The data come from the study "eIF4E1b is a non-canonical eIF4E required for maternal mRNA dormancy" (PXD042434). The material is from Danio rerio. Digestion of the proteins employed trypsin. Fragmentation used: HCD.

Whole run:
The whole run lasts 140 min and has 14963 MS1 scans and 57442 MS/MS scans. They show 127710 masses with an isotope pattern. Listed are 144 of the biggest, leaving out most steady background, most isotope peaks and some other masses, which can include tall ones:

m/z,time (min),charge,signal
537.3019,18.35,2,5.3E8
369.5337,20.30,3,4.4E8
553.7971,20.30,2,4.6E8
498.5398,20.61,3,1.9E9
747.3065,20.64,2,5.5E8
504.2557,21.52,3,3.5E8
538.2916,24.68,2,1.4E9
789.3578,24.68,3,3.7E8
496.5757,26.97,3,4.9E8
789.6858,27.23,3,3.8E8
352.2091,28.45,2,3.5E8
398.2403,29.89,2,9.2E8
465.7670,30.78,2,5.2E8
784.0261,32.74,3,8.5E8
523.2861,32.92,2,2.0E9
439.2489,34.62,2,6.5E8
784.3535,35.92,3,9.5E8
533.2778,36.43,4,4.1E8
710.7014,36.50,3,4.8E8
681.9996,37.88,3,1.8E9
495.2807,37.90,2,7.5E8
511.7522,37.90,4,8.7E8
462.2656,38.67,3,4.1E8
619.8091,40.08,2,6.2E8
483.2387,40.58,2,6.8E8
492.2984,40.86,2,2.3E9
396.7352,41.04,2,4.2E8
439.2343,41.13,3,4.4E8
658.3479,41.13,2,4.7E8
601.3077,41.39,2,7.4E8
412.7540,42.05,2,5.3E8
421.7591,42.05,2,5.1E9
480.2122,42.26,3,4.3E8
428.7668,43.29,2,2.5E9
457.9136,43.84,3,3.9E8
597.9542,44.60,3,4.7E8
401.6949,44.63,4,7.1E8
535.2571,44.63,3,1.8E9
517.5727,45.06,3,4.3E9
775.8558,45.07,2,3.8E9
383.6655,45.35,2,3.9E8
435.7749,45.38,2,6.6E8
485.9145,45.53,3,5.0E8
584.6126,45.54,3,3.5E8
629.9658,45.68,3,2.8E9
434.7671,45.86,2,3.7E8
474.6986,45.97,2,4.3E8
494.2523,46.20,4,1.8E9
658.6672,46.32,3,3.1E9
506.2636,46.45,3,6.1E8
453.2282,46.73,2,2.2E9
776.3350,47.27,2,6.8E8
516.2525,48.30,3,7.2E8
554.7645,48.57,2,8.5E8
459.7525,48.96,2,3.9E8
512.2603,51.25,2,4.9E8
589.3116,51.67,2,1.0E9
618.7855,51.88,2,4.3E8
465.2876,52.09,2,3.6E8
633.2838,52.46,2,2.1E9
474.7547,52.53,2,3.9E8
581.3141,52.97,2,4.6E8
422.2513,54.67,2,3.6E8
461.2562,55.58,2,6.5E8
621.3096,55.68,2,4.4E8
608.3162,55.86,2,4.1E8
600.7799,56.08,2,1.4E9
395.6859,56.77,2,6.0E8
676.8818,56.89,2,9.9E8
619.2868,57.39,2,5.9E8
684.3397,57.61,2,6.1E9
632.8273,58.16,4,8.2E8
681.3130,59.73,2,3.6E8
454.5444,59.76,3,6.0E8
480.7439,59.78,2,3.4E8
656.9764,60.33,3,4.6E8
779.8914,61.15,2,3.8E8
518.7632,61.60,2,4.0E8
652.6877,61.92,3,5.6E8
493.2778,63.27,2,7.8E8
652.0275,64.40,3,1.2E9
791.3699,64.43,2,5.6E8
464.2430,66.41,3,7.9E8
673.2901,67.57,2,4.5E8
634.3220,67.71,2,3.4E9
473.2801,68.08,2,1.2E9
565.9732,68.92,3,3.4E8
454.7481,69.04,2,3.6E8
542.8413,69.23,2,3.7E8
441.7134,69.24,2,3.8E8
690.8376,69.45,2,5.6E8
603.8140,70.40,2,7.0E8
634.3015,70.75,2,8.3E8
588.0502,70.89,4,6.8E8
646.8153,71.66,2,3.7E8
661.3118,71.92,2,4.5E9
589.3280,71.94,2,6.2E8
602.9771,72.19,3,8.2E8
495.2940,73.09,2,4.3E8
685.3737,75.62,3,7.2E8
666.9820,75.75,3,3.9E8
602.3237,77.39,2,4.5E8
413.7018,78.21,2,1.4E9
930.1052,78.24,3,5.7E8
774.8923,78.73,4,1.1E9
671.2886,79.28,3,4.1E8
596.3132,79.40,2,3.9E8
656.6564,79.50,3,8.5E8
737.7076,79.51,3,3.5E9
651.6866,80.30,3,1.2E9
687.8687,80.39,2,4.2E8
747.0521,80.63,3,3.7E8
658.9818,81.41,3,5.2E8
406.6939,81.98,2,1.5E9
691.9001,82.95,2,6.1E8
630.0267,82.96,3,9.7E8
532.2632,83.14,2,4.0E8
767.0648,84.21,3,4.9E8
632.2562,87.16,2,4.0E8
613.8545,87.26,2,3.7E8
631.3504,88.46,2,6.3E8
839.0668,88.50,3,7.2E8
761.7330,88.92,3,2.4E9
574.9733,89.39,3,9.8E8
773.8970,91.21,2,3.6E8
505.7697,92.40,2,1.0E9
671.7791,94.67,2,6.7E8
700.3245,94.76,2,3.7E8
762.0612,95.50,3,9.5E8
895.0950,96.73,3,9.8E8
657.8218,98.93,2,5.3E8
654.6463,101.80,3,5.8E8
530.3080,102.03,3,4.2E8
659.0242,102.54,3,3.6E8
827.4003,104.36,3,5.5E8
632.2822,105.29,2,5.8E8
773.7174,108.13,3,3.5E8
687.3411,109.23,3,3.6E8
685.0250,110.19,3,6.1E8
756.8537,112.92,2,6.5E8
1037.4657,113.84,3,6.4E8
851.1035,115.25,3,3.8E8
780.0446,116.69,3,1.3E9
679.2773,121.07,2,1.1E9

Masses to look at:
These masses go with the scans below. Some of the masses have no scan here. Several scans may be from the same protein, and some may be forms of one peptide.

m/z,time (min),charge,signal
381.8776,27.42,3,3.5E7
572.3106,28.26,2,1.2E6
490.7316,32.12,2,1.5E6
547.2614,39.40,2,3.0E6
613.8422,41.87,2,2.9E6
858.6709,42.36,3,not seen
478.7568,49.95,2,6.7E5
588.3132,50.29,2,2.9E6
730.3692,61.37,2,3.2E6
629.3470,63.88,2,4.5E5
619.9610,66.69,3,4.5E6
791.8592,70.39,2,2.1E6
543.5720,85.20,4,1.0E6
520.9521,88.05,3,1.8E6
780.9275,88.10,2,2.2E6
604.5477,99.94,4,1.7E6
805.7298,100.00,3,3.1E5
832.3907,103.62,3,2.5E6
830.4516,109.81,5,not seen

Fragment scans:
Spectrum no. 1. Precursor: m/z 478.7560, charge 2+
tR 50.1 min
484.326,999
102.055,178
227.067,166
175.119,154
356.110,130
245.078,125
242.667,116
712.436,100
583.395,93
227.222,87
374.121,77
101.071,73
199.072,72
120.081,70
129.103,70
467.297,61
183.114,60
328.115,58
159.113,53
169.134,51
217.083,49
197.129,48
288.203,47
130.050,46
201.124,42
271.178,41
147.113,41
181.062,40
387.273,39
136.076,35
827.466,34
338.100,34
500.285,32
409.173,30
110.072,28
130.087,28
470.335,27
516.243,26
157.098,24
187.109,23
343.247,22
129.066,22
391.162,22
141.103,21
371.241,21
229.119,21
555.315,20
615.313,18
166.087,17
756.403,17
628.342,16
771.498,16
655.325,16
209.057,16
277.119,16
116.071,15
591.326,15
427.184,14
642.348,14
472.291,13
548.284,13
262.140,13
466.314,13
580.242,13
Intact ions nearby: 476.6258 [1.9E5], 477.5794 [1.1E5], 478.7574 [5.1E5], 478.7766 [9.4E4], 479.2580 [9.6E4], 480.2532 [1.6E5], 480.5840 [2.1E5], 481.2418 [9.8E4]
ID: EDEVPVLR
How sure: very high
Fragment matches:
484.326 y4
102.055 a1
227.067 b2-H2O
175.119 y1
356.110 b3-H2O
245.078 b2
242.667 y4²⁺
712.436 y6
583.395 y5
374.121 b3
467.297 y4-NH3
169.134 int. VP-CO
217.083 a2
197.129 int. VP
288.203 y2
201.124 int. EV-CO
271.178 y2-NH3
387.273 y3
827.466 y7
229.119 int. EV
466.314 y4-H2O

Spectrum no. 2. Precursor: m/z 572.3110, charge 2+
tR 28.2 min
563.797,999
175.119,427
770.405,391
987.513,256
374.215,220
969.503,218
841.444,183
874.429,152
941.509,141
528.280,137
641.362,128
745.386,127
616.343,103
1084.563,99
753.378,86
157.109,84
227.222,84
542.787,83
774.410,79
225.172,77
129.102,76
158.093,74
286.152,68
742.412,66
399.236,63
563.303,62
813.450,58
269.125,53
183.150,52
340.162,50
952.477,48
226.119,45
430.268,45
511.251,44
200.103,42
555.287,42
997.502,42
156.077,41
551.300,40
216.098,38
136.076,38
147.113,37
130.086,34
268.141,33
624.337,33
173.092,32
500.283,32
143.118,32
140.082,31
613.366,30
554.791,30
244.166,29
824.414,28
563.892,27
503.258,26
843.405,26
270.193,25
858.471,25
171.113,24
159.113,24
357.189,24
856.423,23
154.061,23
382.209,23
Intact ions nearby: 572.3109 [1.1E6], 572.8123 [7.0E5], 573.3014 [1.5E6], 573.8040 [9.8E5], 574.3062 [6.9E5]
ID: RLEELEAQR
How sure: very high
Fragment matches:
563.797 p-NH3²⁺
175.119 y1
770.405 b6
987.513 y8
374.215 y3
969.503 b8
841.444 b7
874.429 y7
941.509 a8
528.280 b4
641.362 b5
745.386 y6
616.343 y5
753.378 b6-NH3
157.109 y1-H2O
158.093 y1-NH3
286.152 y2-NH3
742.412 a6
399.236 b3
563.303 p-H2O²⁺
813.450 a7
952.477 b8-NH3
511.251 b4-NH3
200.103 int. AQ
624.337 b5-NH3
500.283 a4
613.366 a5
824.414 b7-NH3
503.258 y4
270.193 b2
357.189 y3-NH3
856.423 y7-H2O
382.209 b3-NH3

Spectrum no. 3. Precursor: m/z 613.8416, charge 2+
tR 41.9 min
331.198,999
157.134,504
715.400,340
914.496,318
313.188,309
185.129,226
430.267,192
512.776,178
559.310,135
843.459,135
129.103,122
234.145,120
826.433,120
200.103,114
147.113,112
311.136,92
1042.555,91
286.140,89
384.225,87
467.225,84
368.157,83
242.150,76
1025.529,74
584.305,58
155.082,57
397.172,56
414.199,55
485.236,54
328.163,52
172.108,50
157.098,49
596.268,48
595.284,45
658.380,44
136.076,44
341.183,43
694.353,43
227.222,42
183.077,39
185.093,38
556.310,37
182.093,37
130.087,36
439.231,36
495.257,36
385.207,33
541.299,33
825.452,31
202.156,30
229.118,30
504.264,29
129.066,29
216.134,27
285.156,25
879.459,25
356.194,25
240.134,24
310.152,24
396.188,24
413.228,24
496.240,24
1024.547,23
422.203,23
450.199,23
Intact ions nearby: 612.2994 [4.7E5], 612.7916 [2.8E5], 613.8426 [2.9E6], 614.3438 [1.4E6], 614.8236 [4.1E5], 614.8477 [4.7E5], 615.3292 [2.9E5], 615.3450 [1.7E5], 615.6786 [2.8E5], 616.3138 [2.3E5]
ID: ALQAQGVEVPSK
How sure: very high
Fragment matches:
331.198 y3
157.134 a2
715.400 y7
914.496 y9
313.188 b3
185.129 b2
430.267 y4
512.776 y10-H2O²⁺
559.310 y5
843.459 y8
129.103 y1-H2O
234.145 y2
826.433 y8-NH3
200.103 int. QA
147.113 y1
1042.555 y10
286.140 int. GVE
384.225 b4
242.150 int. LQ
1025.529 y10-NH3
414.199 int. QGVE
328.163 int. QAQ
172.108 int. QA-CO
157.098 int. GV
658.380 y6
185.093 int. PS
130.087 y1-NH3
495.257 b5-NH3
385.207 int. GVEV
541.299 y5-H2O
825.452 y8-H2O
229.118 int. VE
216.134 y2-H2O
285.156 int. QGV
879.459 b9-NH3
356.194 int. AQGV
413.228 y8-H2O²⁺
1024.547 y10-H2O

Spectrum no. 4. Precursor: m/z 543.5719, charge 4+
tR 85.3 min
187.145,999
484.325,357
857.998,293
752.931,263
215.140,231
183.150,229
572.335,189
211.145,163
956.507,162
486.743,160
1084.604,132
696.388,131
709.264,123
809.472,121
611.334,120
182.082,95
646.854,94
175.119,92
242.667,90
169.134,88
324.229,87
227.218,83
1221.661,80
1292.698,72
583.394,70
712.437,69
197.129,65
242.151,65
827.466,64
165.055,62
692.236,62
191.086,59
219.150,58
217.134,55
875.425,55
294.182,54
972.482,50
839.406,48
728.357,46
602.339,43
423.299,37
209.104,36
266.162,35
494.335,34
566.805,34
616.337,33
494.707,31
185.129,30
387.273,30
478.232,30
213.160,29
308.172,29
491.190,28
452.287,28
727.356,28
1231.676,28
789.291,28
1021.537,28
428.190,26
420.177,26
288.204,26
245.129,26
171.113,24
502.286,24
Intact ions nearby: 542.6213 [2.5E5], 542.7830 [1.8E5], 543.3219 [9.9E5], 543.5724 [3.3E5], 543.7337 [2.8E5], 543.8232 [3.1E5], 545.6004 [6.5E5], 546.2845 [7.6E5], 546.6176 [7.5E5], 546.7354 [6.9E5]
ID: TLAGLPLLVAHKEDEVPVLR selected as M+1
How sure: very high
Fragment matches:
187.145 a2
484.325 y4
857.998 y15²⁺
752.931 y13²⁺
215.140 b2
183.150 int. LP-CO
572.335 y15³⁺
211.145 int. LP
956.507 y8
1084.604 y9
696.388 y12²⁺
809.472 y14²⁺
611.334 y10²⁺
646.854 y11²⁺
175.119 y1
242.667 y4²⁺
324.229 int. LPL
1221.661 y10
1292.698 y11
583.394 y5
712.437 y6
197.129 b2-H2O
242.151 int. LAG
827.466 y7
423.299 int. PLLV
209.104 int. AH
266.162 int. HK
494.335 int. PLLVA
185.129 int. LA
387.273 y3
213.160 int. LV
308.172 int. VAH
288.204 y2
171.113 int. GL
502.286 y13³⁺

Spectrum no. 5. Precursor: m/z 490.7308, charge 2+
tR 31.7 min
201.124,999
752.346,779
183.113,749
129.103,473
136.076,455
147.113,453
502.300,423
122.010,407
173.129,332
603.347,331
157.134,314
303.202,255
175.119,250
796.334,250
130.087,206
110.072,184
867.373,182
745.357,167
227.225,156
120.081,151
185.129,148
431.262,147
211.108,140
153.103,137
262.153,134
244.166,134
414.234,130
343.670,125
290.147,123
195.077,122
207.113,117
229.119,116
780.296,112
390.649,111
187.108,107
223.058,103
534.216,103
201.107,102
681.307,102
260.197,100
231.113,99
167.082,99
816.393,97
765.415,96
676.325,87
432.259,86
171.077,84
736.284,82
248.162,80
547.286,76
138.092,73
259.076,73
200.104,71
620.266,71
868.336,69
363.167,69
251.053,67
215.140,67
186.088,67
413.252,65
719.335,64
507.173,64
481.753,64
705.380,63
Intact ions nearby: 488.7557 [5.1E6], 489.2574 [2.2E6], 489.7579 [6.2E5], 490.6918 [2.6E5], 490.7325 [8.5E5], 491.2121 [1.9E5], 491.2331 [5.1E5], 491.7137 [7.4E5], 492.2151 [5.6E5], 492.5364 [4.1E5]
ID: EVC[+45.9877]TAQGVK
How sure: high
Fragment matches:
201.124 a2
752.346 y7
129.103 y1-H2O
147.113 y1
502.300 y5
603.347 y6
303.202 y3
130.087 y1-NH3
431.262 y4
211.108 b2-H2O
414.234 y4-NH3
229.119 b2
413.252 y4-H2O

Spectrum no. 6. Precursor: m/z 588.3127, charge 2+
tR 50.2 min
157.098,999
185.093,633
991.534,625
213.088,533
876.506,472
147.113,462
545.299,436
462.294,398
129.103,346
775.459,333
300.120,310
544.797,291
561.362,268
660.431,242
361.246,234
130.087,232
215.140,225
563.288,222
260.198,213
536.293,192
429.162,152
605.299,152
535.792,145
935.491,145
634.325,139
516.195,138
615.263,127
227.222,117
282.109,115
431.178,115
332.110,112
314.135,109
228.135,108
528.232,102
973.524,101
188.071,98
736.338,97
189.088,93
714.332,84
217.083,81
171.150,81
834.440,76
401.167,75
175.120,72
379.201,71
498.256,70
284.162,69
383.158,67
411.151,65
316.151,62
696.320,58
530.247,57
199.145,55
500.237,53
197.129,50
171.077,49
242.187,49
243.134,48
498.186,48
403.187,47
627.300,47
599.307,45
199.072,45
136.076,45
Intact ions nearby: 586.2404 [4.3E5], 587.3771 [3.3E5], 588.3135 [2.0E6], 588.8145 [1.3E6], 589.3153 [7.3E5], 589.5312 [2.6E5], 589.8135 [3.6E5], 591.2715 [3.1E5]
ID: SPDTDVVTTLK
How sure: very high
Fragment matches:
157.098 a2
185.093 b2
991.534 y9
213.088 int. PD
876.506 y8
147.113 y1
462.294 y4
129.103 y1-H2O
775.459 y7
300.120 b3
544.797 y10²⁺
561.362 y5
660.431 y6
361.246 y3
130.087 y1-NH3
215.140 int. TL
260.198 y2
536.293 y10-H2O²⁺+i
429.162 int. PDTD
535.792 y10-H2O²⁺
516.195 b5
615.263 b6
282.109 b3-H2O
431.178 int. DTDV
332.110 int. DTD
314.135 int. PDT
528.232 int. PDTDV
973.524 y9-H2O
189.088 int. DT-CO
714.332 b7
217.083 int. DT
171.150 int. VV-CO
401.167 b4
383.158 b4-H2O
316.151 int. TDV
696.320 b7-H2O
199.145 int. VV
197.129 int. TL-H2O
242.187 y2-H2O
498.186 b5-H2O
627.300 int. PDTDVV
199.072 int. DT-H2O

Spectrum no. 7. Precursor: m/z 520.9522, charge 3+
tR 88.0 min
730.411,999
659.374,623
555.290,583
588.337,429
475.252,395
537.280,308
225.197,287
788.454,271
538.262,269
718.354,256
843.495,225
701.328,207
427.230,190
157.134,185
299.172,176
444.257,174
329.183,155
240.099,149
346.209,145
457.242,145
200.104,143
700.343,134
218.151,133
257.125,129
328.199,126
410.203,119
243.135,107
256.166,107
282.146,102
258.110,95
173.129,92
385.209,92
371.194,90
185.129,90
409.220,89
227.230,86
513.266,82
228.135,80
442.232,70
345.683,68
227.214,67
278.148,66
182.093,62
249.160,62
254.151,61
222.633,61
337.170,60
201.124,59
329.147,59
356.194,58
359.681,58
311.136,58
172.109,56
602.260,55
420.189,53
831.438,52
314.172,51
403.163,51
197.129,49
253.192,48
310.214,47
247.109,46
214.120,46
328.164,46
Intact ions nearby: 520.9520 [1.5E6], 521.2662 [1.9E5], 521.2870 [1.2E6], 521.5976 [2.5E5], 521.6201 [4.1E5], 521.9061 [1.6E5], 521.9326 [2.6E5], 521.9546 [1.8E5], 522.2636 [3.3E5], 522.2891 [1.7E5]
ID: QAVQQYLAAIEQAK
How sure: very high
Fragment matches:
730.411 y7
659.374 y6
555.290 b5
588.337 y5
475.252 y4
537.280 b5-H2O
538.262 b5-NH3
718.354 b6
843.495 y8
701.328 b6-NH3
427.230 b4
157.134 int. LA-CO
299.172 b3
329.183 y3-NH3
240.099 int. EQ-H2O
346.209 y3
457.242 y4-H2O
200.104 b2
700.343 b6-H2O
218.151 y2
257.125 int. QQ
328.199 y3-H2O
410.203 b4-NH3
243.135 int. IE
256.166 int. LAA
282.146 b3-NH3
258.110 int. EQ
385.209 int. AAIE
371.194 int. IEQ
185.129 int. LA
409.220 b4-H2O
228.135 int. VQ
442.232 int. AIEQ
182.093 b2-H2O
201.124 y2-NH3
329.147 int. EQA
356.194 int. VQQ
311.136 int. EQA-H2O
172.109 a2
420.189 int. QQY
831.438 b7
314.172 int. AIE

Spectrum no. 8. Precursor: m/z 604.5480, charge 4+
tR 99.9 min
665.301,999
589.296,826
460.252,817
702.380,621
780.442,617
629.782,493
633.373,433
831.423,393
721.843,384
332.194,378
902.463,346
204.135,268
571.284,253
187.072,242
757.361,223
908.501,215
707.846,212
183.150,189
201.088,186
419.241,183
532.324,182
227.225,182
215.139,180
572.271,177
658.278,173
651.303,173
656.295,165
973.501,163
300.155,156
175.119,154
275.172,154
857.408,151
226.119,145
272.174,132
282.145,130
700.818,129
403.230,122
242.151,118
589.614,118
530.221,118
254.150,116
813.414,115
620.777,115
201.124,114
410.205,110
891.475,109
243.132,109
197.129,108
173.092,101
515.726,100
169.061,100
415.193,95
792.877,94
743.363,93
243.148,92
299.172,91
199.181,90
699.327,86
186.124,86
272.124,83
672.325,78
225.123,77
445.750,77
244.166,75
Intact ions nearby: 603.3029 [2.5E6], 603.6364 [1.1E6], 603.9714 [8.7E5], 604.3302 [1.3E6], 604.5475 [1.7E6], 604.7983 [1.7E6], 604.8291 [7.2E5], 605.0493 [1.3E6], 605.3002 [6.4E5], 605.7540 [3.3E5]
ID: NKGDDGAKDELDALAAEIEGAGAGK
How sure: very high
Fragment matches:
665.301 b13²⁺
589.296 y7
460.252 y6
702.380 y8
629.782 b12²⁺
831.423 y9
721.843 b14²⁺
332.194 y4
902.463 y10
204.135 y2
571.284 y7-H2O
187.072 int. DA
757.361 b15²⁺
201.088 int. AE
215.139 int. EL-CO
572.271 b11²⁺
658.278 b7
656.295 b13-H2O²⁺
973.501 y11
300.155 int. LDA
275.172 y3
857.408 b17²⁺
226.119 b2-NH3
272.174 a3
403.230 y5
530.221 b5
813.414 y9-H2O
620.777 b12-H2O²⁺
243.132 int. EL
173.092 int. AE-CO
515.726 b10²⁺
415.193 b4
792.877 b16²⁺
243.148 b2
186.124 y2-H2O
272.124 int. AAE
225.123 int. EL-H2O

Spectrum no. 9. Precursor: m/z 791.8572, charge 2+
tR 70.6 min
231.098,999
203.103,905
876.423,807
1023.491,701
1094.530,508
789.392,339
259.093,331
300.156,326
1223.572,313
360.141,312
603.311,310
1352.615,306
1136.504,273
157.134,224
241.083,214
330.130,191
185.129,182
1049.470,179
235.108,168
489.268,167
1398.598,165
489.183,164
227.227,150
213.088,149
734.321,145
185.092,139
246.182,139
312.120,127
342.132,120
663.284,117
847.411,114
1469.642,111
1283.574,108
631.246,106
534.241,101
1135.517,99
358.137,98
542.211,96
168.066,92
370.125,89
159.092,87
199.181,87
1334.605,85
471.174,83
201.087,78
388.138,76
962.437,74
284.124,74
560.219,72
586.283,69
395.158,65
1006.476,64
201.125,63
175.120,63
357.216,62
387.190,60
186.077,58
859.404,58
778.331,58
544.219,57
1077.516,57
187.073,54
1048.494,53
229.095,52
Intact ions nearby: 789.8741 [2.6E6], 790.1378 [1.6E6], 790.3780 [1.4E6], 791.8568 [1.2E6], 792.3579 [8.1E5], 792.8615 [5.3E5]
ID: TEEEAFSWNNEVK
How sure: very high
Fragment matches:
231.098 b2
203.103 a2
876.423 y7
1023.491 y8
1094.530 y9
789.392 y6
259.093 int. EE
1223.572 y10
360.141 b3
603.311 y5
1352.615 y11
241.083 int. EE-H2O
330.130 int. EEA
235.108 int. FS
489.268 y4
489.183 b4
213.088 b2-H2O
246.182 y2
312.120 int. EEA-H2O
342.132 b3-H2O
358.137 int. NNE
542.211 b5-H2O
370.125 int. EEE-H2O
159.092 imm(W)
1334.605 y11-H2O
471.174 b4-H2O
201.087 int. EA
388.138 int. EEE
560.219 b5
586.283 y5-NH3
357.216 y3-H2O
859.404 y7-NH3
544.219 int. WNNE
229.095 int. NN

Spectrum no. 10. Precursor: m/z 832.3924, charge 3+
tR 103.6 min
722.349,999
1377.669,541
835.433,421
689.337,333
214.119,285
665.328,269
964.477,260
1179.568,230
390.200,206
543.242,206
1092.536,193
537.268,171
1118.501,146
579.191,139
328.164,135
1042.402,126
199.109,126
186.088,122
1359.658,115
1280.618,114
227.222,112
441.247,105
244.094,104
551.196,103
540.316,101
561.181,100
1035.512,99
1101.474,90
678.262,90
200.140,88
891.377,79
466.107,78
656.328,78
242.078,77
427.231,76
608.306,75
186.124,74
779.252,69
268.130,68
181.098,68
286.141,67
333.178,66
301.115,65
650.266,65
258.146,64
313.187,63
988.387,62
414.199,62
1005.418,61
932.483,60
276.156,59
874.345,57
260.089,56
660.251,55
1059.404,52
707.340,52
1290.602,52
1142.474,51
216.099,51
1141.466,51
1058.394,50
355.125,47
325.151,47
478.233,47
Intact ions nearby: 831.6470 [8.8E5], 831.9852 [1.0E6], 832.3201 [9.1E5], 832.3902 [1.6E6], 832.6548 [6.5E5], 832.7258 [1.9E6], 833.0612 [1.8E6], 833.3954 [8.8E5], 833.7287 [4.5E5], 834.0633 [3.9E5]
ID: GSDC[+45.9877]GIVNVNIPTSGAEIGGAFGGEK
How sure: high
Fragment matches:
722.349 y8
1377.669 y15
835.433 y9
689.337 y15²⁺
214.119 int. VN
665.328 y7
964.477 y10
1179.568 y13
390.200 y4
543.242 int. PTSGAE
1092.536 y12
537.268 y5
1118.501 b11
579.191 b6
328.164 int. NVN
199.109 int. PT
186.088 int. GGA
1359.658 y15-H2O
1280.618 y14
441.247 int. NVNI
244.094 int. GGE
551.196 a6
561.181 b6-H2O
1035.512 y11
1101.474 b11-NH3
678.262 b7
891.377 b9
466.107 b5
242.078 b3-H2O
427.231 int. VNVN
608.306 y6
186.124 int. VN-CO
268.130 int. PTS-H2O
181.098 int. PT-H2O
286.141 int. PTS
333.178 y3
650.266 a7
258.146 y2-H2O
313.187 int. VNV
988.387 b10-NH3
414.199 int. PTSGA
1005.418 b10
276.156 y2
874.345 b9-NH3
260.089 b3
660.251 b7-H2O
216.099 int. SGA

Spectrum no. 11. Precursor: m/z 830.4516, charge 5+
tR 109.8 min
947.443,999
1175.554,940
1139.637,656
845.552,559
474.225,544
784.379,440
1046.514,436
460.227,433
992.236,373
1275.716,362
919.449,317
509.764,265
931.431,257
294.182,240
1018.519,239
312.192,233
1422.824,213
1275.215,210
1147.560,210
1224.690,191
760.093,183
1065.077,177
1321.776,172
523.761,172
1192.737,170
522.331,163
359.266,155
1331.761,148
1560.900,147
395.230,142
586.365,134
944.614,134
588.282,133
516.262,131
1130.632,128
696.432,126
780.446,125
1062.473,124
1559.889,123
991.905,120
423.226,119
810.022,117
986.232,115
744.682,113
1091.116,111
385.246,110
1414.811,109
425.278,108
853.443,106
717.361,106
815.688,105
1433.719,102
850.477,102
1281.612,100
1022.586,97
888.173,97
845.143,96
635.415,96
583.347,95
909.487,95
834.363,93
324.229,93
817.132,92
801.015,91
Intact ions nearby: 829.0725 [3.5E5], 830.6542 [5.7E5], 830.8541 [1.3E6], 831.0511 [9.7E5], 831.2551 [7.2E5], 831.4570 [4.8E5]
ID: IMDRPGNYVEPTIITGLPHNASIVHTETFVPILYVLK
How sure: very high
Fragment matches:
947.443 b8
1175.554 b10
1139.637 y20²⁺
845.552 y7
474.225 b8²⁺
784.379 b7
1046.514 b9
992.236 y27³⁺+i
1275.716 y23²⁺+i
919.449 a8
294.182 int. PTI-H2O
1018.519 a9
312.192 int. PTI
1422.824 y12
1275.215 y23²⁺
1147.560 a10
1224.690 y22²⁺
760.093 y20³⁺
1321.776 y11
523.761 b9²⁺
1192.737 y10
522.331 y4
359.266 y3
1331.761 y24²⁺
1560.900 y13+i
586.365 int. PILYV
944.614 y8
588.282 b10²⁺
516.262 b4
1130.632 y20-H2O²⁺
780.446 y13²⁺
1559.889 y13
991.905 y27³⁺
1091.116 y19²⁺
385.246 int. IITG
425.278 int. PTII
850.477 y23³⁺
1022.586 y18²⁺
888.173 y24³⁺
635.415 y5
583.347 int. PTIITG
324.229 int. PIL

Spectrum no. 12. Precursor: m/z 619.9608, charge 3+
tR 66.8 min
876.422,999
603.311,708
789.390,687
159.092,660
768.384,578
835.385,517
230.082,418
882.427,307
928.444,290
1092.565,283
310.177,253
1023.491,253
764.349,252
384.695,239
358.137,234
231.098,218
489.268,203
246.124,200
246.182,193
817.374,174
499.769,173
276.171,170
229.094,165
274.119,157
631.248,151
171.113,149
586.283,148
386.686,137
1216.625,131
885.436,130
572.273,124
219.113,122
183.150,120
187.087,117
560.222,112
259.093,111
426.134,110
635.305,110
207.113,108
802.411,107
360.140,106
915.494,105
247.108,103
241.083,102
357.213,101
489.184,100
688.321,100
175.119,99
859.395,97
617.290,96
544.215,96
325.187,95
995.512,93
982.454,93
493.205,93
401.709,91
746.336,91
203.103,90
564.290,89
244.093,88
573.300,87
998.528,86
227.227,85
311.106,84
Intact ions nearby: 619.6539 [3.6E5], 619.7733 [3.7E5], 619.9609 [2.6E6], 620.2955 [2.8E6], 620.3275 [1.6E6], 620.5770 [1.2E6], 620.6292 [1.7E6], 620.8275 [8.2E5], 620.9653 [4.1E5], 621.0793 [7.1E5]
Relative to scan 9, this peptide measures about 275.16 Da heavier. Recurring here: that scan's y2, y4, y5, y6, y7 and y8. Shifted by that mass: scan 9's b3 to 635.305 (b5 here), b4 to 764.349 (b6 here), b5 to 835.385 (b7 here).
ID: FKTEEEAFSWNNEVK
How sure: very high
Fragment matches:
876.422 y7
603.311 y5
789.390 y6
159.092 imm(W)
835.385 b7
1023.491 y8
764.349 b6
358.137 int. NNE
231.098 int. TE
489.268 y4
246.124 int. SW-CO
246.182 y2
817.374 b7-H2O
276.171 b2
229.094 int. NN
274.119 int. SW
586.283 y5-NH3
386.686 y6-NH3²⁺
219.113 int. AF
259.093 int. EE
635.305 b5
360.140 int. TEE
241.083 int. EE-H2O
357.213 y3-H2O
489.184 int. TEEE
859.395 y7-NH3
617.290 b5-H2O
544.215 int. WNNE
982.454 b8
746.336 b6-H2O
203.103 int. TE-CO
244.093 int. NE

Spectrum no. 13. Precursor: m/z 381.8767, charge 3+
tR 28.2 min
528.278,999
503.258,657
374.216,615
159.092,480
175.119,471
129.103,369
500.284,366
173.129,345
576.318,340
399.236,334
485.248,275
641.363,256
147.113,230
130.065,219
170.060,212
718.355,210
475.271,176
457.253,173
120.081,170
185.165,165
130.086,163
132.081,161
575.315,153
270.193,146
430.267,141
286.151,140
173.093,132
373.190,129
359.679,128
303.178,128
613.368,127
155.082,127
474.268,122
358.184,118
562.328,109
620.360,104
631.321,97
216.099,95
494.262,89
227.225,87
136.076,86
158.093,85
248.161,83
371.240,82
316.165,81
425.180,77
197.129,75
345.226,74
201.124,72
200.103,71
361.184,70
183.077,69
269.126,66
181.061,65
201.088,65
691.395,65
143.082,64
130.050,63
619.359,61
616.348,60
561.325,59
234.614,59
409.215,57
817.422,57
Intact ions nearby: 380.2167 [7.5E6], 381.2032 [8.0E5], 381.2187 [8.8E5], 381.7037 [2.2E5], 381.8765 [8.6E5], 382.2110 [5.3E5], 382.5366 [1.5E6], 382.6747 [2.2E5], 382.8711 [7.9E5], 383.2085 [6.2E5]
Same neutral mass as scan 2, in a different charge state and at about the same time. Recurring here: scan 2's b2, b3, b4, b5, y1, y3, y4 and y5.
ID: RLEELEAQR
How sure: very high
Fragment matches:
528.278 b4
503.258 y4
374.216 y3
175.119 y1
500.284 a4
399.236 b3
485.248 y4-H2O
641.363 b5
270.193 b2
286.151 y2-NH3
303.178 y2
613.368 a5
494.262 y8²⁺
158.093 y1-NH3
371.240 a3
616.348 y5

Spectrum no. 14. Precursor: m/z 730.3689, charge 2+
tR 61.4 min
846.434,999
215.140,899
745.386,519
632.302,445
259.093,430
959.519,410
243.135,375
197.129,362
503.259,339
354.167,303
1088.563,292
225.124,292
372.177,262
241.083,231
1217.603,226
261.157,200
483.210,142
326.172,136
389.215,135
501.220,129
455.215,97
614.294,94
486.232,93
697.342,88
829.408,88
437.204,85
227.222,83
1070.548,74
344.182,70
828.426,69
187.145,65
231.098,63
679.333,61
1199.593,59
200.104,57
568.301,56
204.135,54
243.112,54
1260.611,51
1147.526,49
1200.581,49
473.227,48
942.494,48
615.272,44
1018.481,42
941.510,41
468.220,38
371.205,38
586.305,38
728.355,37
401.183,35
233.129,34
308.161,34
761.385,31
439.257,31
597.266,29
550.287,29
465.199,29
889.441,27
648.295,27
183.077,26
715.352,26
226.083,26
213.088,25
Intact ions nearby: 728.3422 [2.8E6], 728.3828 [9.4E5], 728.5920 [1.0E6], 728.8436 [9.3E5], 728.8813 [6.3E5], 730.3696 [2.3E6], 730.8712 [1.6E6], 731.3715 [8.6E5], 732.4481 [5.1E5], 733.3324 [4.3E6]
ID: ELEELTLENQGGK
How sure: very high
Fragment matches:
846.434 y8
215.140 a2
745.386 y7
632.302 y6
259.093 int. EE
959.519 y9
243.135 b2
503.259 y5
354.167 b3-H2O
1088.563 y10
225.124 b2-H2O
372.177 b3
241.083 int. EE-H2O
1217.603 y11
261.157 y3
483.210 b4-H2O
389.215 y4
501.220 b4
486.232 y5-NH3
697.342 b6-H2O
829.408 y8-NH3
1070.548 y10-H2O
344.182 a3
231.098 int. EE-CO
1199.593 b10
204.135 y2
243.112 int. NQ
1200.581 y11-NH3
473.227 a4
942.494 y9-NH3
615.272 y6-NH3
941.510 y9-H2O
371.205 y4-H2O
728.355 y7-NH3
715.352 b6

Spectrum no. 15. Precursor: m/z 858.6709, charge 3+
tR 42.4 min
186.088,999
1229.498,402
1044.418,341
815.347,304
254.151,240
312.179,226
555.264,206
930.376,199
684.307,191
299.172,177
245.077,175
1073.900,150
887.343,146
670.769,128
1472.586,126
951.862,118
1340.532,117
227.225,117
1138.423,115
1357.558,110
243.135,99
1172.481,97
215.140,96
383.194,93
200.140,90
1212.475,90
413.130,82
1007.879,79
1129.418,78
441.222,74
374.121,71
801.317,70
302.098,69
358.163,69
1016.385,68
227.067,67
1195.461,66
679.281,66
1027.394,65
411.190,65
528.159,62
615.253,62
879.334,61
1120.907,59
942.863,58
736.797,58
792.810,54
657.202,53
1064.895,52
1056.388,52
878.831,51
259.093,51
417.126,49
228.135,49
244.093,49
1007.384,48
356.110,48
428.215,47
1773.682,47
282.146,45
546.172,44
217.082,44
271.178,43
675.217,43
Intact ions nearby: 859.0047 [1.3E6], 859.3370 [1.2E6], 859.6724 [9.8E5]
ID: ANLEDEEGDEDQGQNDMENEHR
How sure: very high
Fragment matches:
186.088 b2
1229.498 y10
1044.418 y8
815.347 y6
312.179 y2
555.264 y4
930.376 y7
684.307 y5
299.172 b3
245.077 int. ED
1073.900 y18²⁺
887.343 y15²⁺
670.769 y11-NH3²⁺
1472.586 y12
951.862 y16²⁺
1340.532 y11-NH3
1138.423 y19²⁺
1357.558 y11
243.135 int. LE
1172.481 y9
215.140 int. LE-CO
200.140 int. NL-CO
1212.475 y10-NH3
1007.879 y17-NH3²⁺
1129.418 y19-H2O²⁺
441.222 y3
374.121 int. EDE
302.098 int. EGD
358.163 int. LED
1016.385 y17²⁺
227.067 int. ED-H2O
679.281 y11²⁺
1027.394 y8-NH3
411.190 b4-NH3
615.253 y10²⁺
879.334 y15-NH3²⁺+i
942.863 y16-H2O²⁺
736.797 y12²⁺
792.810 y13-NH3²⁺
1064.895 y18-H2O²⁺
878.831 y15-NH3²⁺
259.093 int. EE
417.126 int. GDED
228.135 int. NL
244.093 int. DQ
1007.384 y17-H2O²⁺
356.110 int. EDE-H2O
428.215 b4
1773.682 y15
282.146 b3-NH3
217.082 int. ED-CO
271.178 a3

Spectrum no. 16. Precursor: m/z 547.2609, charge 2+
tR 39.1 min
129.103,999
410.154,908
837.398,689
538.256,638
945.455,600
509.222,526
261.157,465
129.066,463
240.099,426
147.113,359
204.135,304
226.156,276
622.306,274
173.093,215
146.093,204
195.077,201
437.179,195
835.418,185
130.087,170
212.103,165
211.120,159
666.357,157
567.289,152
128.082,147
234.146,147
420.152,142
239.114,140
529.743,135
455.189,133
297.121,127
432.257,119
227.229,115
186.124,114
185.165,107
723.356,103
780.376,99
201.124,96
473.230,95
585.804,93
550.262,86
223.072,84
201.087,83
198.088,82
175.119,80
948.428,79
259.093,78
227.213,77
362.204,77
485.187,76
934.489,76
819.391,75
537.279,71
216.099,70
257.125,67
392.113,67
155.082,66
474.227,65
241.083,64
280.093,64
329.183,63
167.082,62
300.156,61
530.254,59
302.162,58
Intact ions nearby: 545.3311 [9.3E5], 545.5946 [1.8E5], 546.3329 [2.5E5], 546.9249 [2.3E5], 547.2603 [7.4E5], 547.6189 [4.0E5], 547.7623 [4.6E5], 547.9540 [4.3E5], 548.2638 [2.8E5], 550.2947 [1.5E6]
ID: QQGGTLVC[+45.9877]GGK
How sure: high
Fragment matches:
129.103 y1-H2O
410.154 y4
837.398 y9
538.256 p-H2O²⁺
509.222 y5
261.157 y3
240.099 b2-NH3
147.113 y1
204.135 y2
622.306 y6
130.087 y1-NH3
666.357 b7-H2O
567.289 b6-H2O
239.114 b2-H2O
455.189 b5-NH3
297.121 b3-NH3
186.124 y2-H2O
723.356 y7
780.376 y8
198.088 int. GGT-H2O
948.428 y10-NH3
819.391 y9-H2O
216.099 int. GGT
257.125 b2
474.227 y10-H2O²⁺
329.183 int. GGTL

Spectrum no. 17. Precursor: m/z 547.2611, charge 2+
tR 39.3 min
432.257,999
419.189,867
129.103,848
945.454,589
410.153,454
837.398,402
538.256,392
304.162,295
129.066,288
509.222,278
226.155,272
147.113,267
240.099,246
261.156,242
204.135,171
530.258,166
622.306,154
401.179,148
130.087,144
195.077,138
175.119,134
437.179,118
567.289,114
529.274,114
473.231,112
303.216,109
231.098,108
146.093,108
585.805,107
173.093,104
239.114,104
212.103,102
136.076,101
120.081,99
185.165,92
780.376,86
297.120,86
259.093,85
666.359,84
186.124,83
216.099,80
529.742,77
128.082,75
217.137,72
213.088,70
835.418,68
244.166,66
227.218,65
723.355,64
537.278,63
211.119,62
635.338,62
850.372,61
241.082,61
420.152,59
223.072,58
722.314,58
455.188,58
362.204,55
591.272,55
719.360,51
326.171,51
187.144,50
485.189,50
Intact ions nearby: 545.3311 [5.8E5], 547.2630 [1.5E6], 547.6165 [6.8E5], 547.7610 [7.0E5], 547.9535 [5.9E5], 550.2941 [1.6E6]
Same precursor as scan 16 and at about the same time. Shared peaks include scan 16's y2, y3, y4, y5, y6, y7, y8 and y9.
ID: QQGGTLVC[+45.9877]GGK
How sure: high
Fragment matches:
129.103 y1-H2O
410.153 y4
837.398 y9
538.256 p-H2O²⁺
509.222 y5
147.113 y1
240.099 b2-NH3
261.156 y3
204.135 y2
622.306 y6
130.087 y1-NH3
567.289 b6-H2O
239.114 b2-H2O
780.376 y8
297.120 b3-NH3
666.359 b7-H2O
186.124 y2-H2O
216.099 int. GGT
723.355 y7
455.188 b5-NH3

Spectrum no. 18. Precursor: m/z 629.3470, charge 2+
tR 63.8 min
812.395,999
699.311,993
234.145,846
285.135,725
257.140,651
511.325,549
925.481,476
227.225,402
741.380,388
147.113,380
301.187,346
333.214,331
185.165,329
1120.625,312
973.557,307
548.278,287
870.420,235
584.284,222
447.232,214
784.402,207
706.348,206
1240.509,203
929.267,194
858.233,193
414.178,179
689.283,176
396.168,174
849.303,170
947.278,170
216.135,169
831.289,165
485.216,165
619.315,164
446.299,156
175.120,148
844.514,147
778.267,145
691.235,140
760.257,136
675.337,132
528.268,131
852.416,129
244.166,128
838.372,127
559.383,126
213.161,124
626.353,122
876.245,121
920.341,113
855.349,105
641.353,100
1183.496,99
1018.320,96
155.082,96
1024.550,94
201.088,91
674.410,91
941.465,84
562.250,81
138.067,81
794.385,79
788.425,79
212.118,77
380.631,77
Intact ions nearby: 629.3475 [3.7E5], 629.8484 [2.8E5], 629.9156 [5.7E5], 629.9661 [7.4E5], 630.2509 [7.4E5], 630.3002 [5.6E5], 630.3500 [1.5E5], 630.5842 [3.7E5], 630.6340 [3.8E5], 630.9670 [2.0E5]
ID: HFEAVDIIVSK
How sure: very high
Fragment matches:
812.395 b7
699.311 b6
234.145 y2
285.135 b2
257.140 a2
925.481 b8
147.113 y1
333.214 y3
185.165 int. IV-CO
1120.625 y10
973.557 y9
584.284 b5
784.402 a7
414.178 b3
396.168 b3-H2O
216.135 y2-H2O
485.216 b4
446.299 y4
844.514 y8
559.383 y5
213.161 int. IV
1024.550 b9
201.088 int. EA
674.410 y6
794.385 b7-H2O

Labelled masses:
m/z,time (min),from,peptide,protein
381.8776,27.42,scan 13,RLEELEAQR,eif5b
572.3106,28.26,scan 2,RLEELEAQR,eif5b
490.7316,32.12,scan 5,EVC[+45.9877]TAQGVK,eif5b
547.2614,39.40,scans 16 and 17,QQGGTLVC[+45.9877]GGK,aldh7a1
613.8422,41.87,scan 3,ALQAQGVEVPSK,eif5b
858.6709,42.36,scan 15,ANLEDEEGDEDQGQNDMENEHR,eif5b
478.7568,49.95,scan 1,EDEVPVLR,eif5b
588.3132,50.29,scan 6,SPDTDVVTTLK,eif5b
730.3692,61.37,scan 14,ELEELTLENQGGK,eif5b
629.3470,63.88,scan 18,HFEAVDIIVSK,eif5b
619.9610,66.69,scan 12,FKTEEEAFSWNNEVK,aldh7a1
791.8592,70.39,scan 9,TEEEAFSWNNEVK,aldh7a1
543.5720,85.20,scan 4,TLAGLPLLVAHKEDEVPVLR selected as M+1,eif5b
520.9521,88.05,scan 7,QAVQQYLAAIEQAK,aldh7a1
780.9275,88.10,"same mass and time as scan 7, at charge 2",QAVQQYLAAIEQAK,aldh7a1
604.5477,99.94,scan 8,NKGDDGAKDELDALAAEIEGAGAGK,eif5b
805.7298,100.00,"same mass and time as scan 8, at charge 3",NKGDDGAKDELDALAAEIEGAGAGK,eif5b
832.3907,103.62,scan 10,GSDC[+45.9877]GIVNVNIPTSGAEIGGAFGGEK,aldh7a1
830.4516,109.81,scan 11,IMDRPGNYVEPTIITGLPHNASIVHTETFVPILYVLK,aldh7a1

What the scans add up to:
- Scans 1, 2, 3, 4, 5, 6, 8, 13, 14, 15 and 18: 10 peptides of Eukaryotic translation initiation factor 5B (eif5b, A0A8M1QHW9). These scans cover residues 7-31, 56-68, 102-123, 346-354, 403-414, 746-756, 903-911, 920-939 and 1154-1164 of its 1199 residues.
- Scans 7, 9, 10, 11, 12, 16 and 17: 6 peptides of Alpha-aminoadipic semialdehyde dehydrogenase isoform X1 (aldh7a1, A0AC58GIV1). These scans cover residues 127-203 and 226-251 of its 290 residues.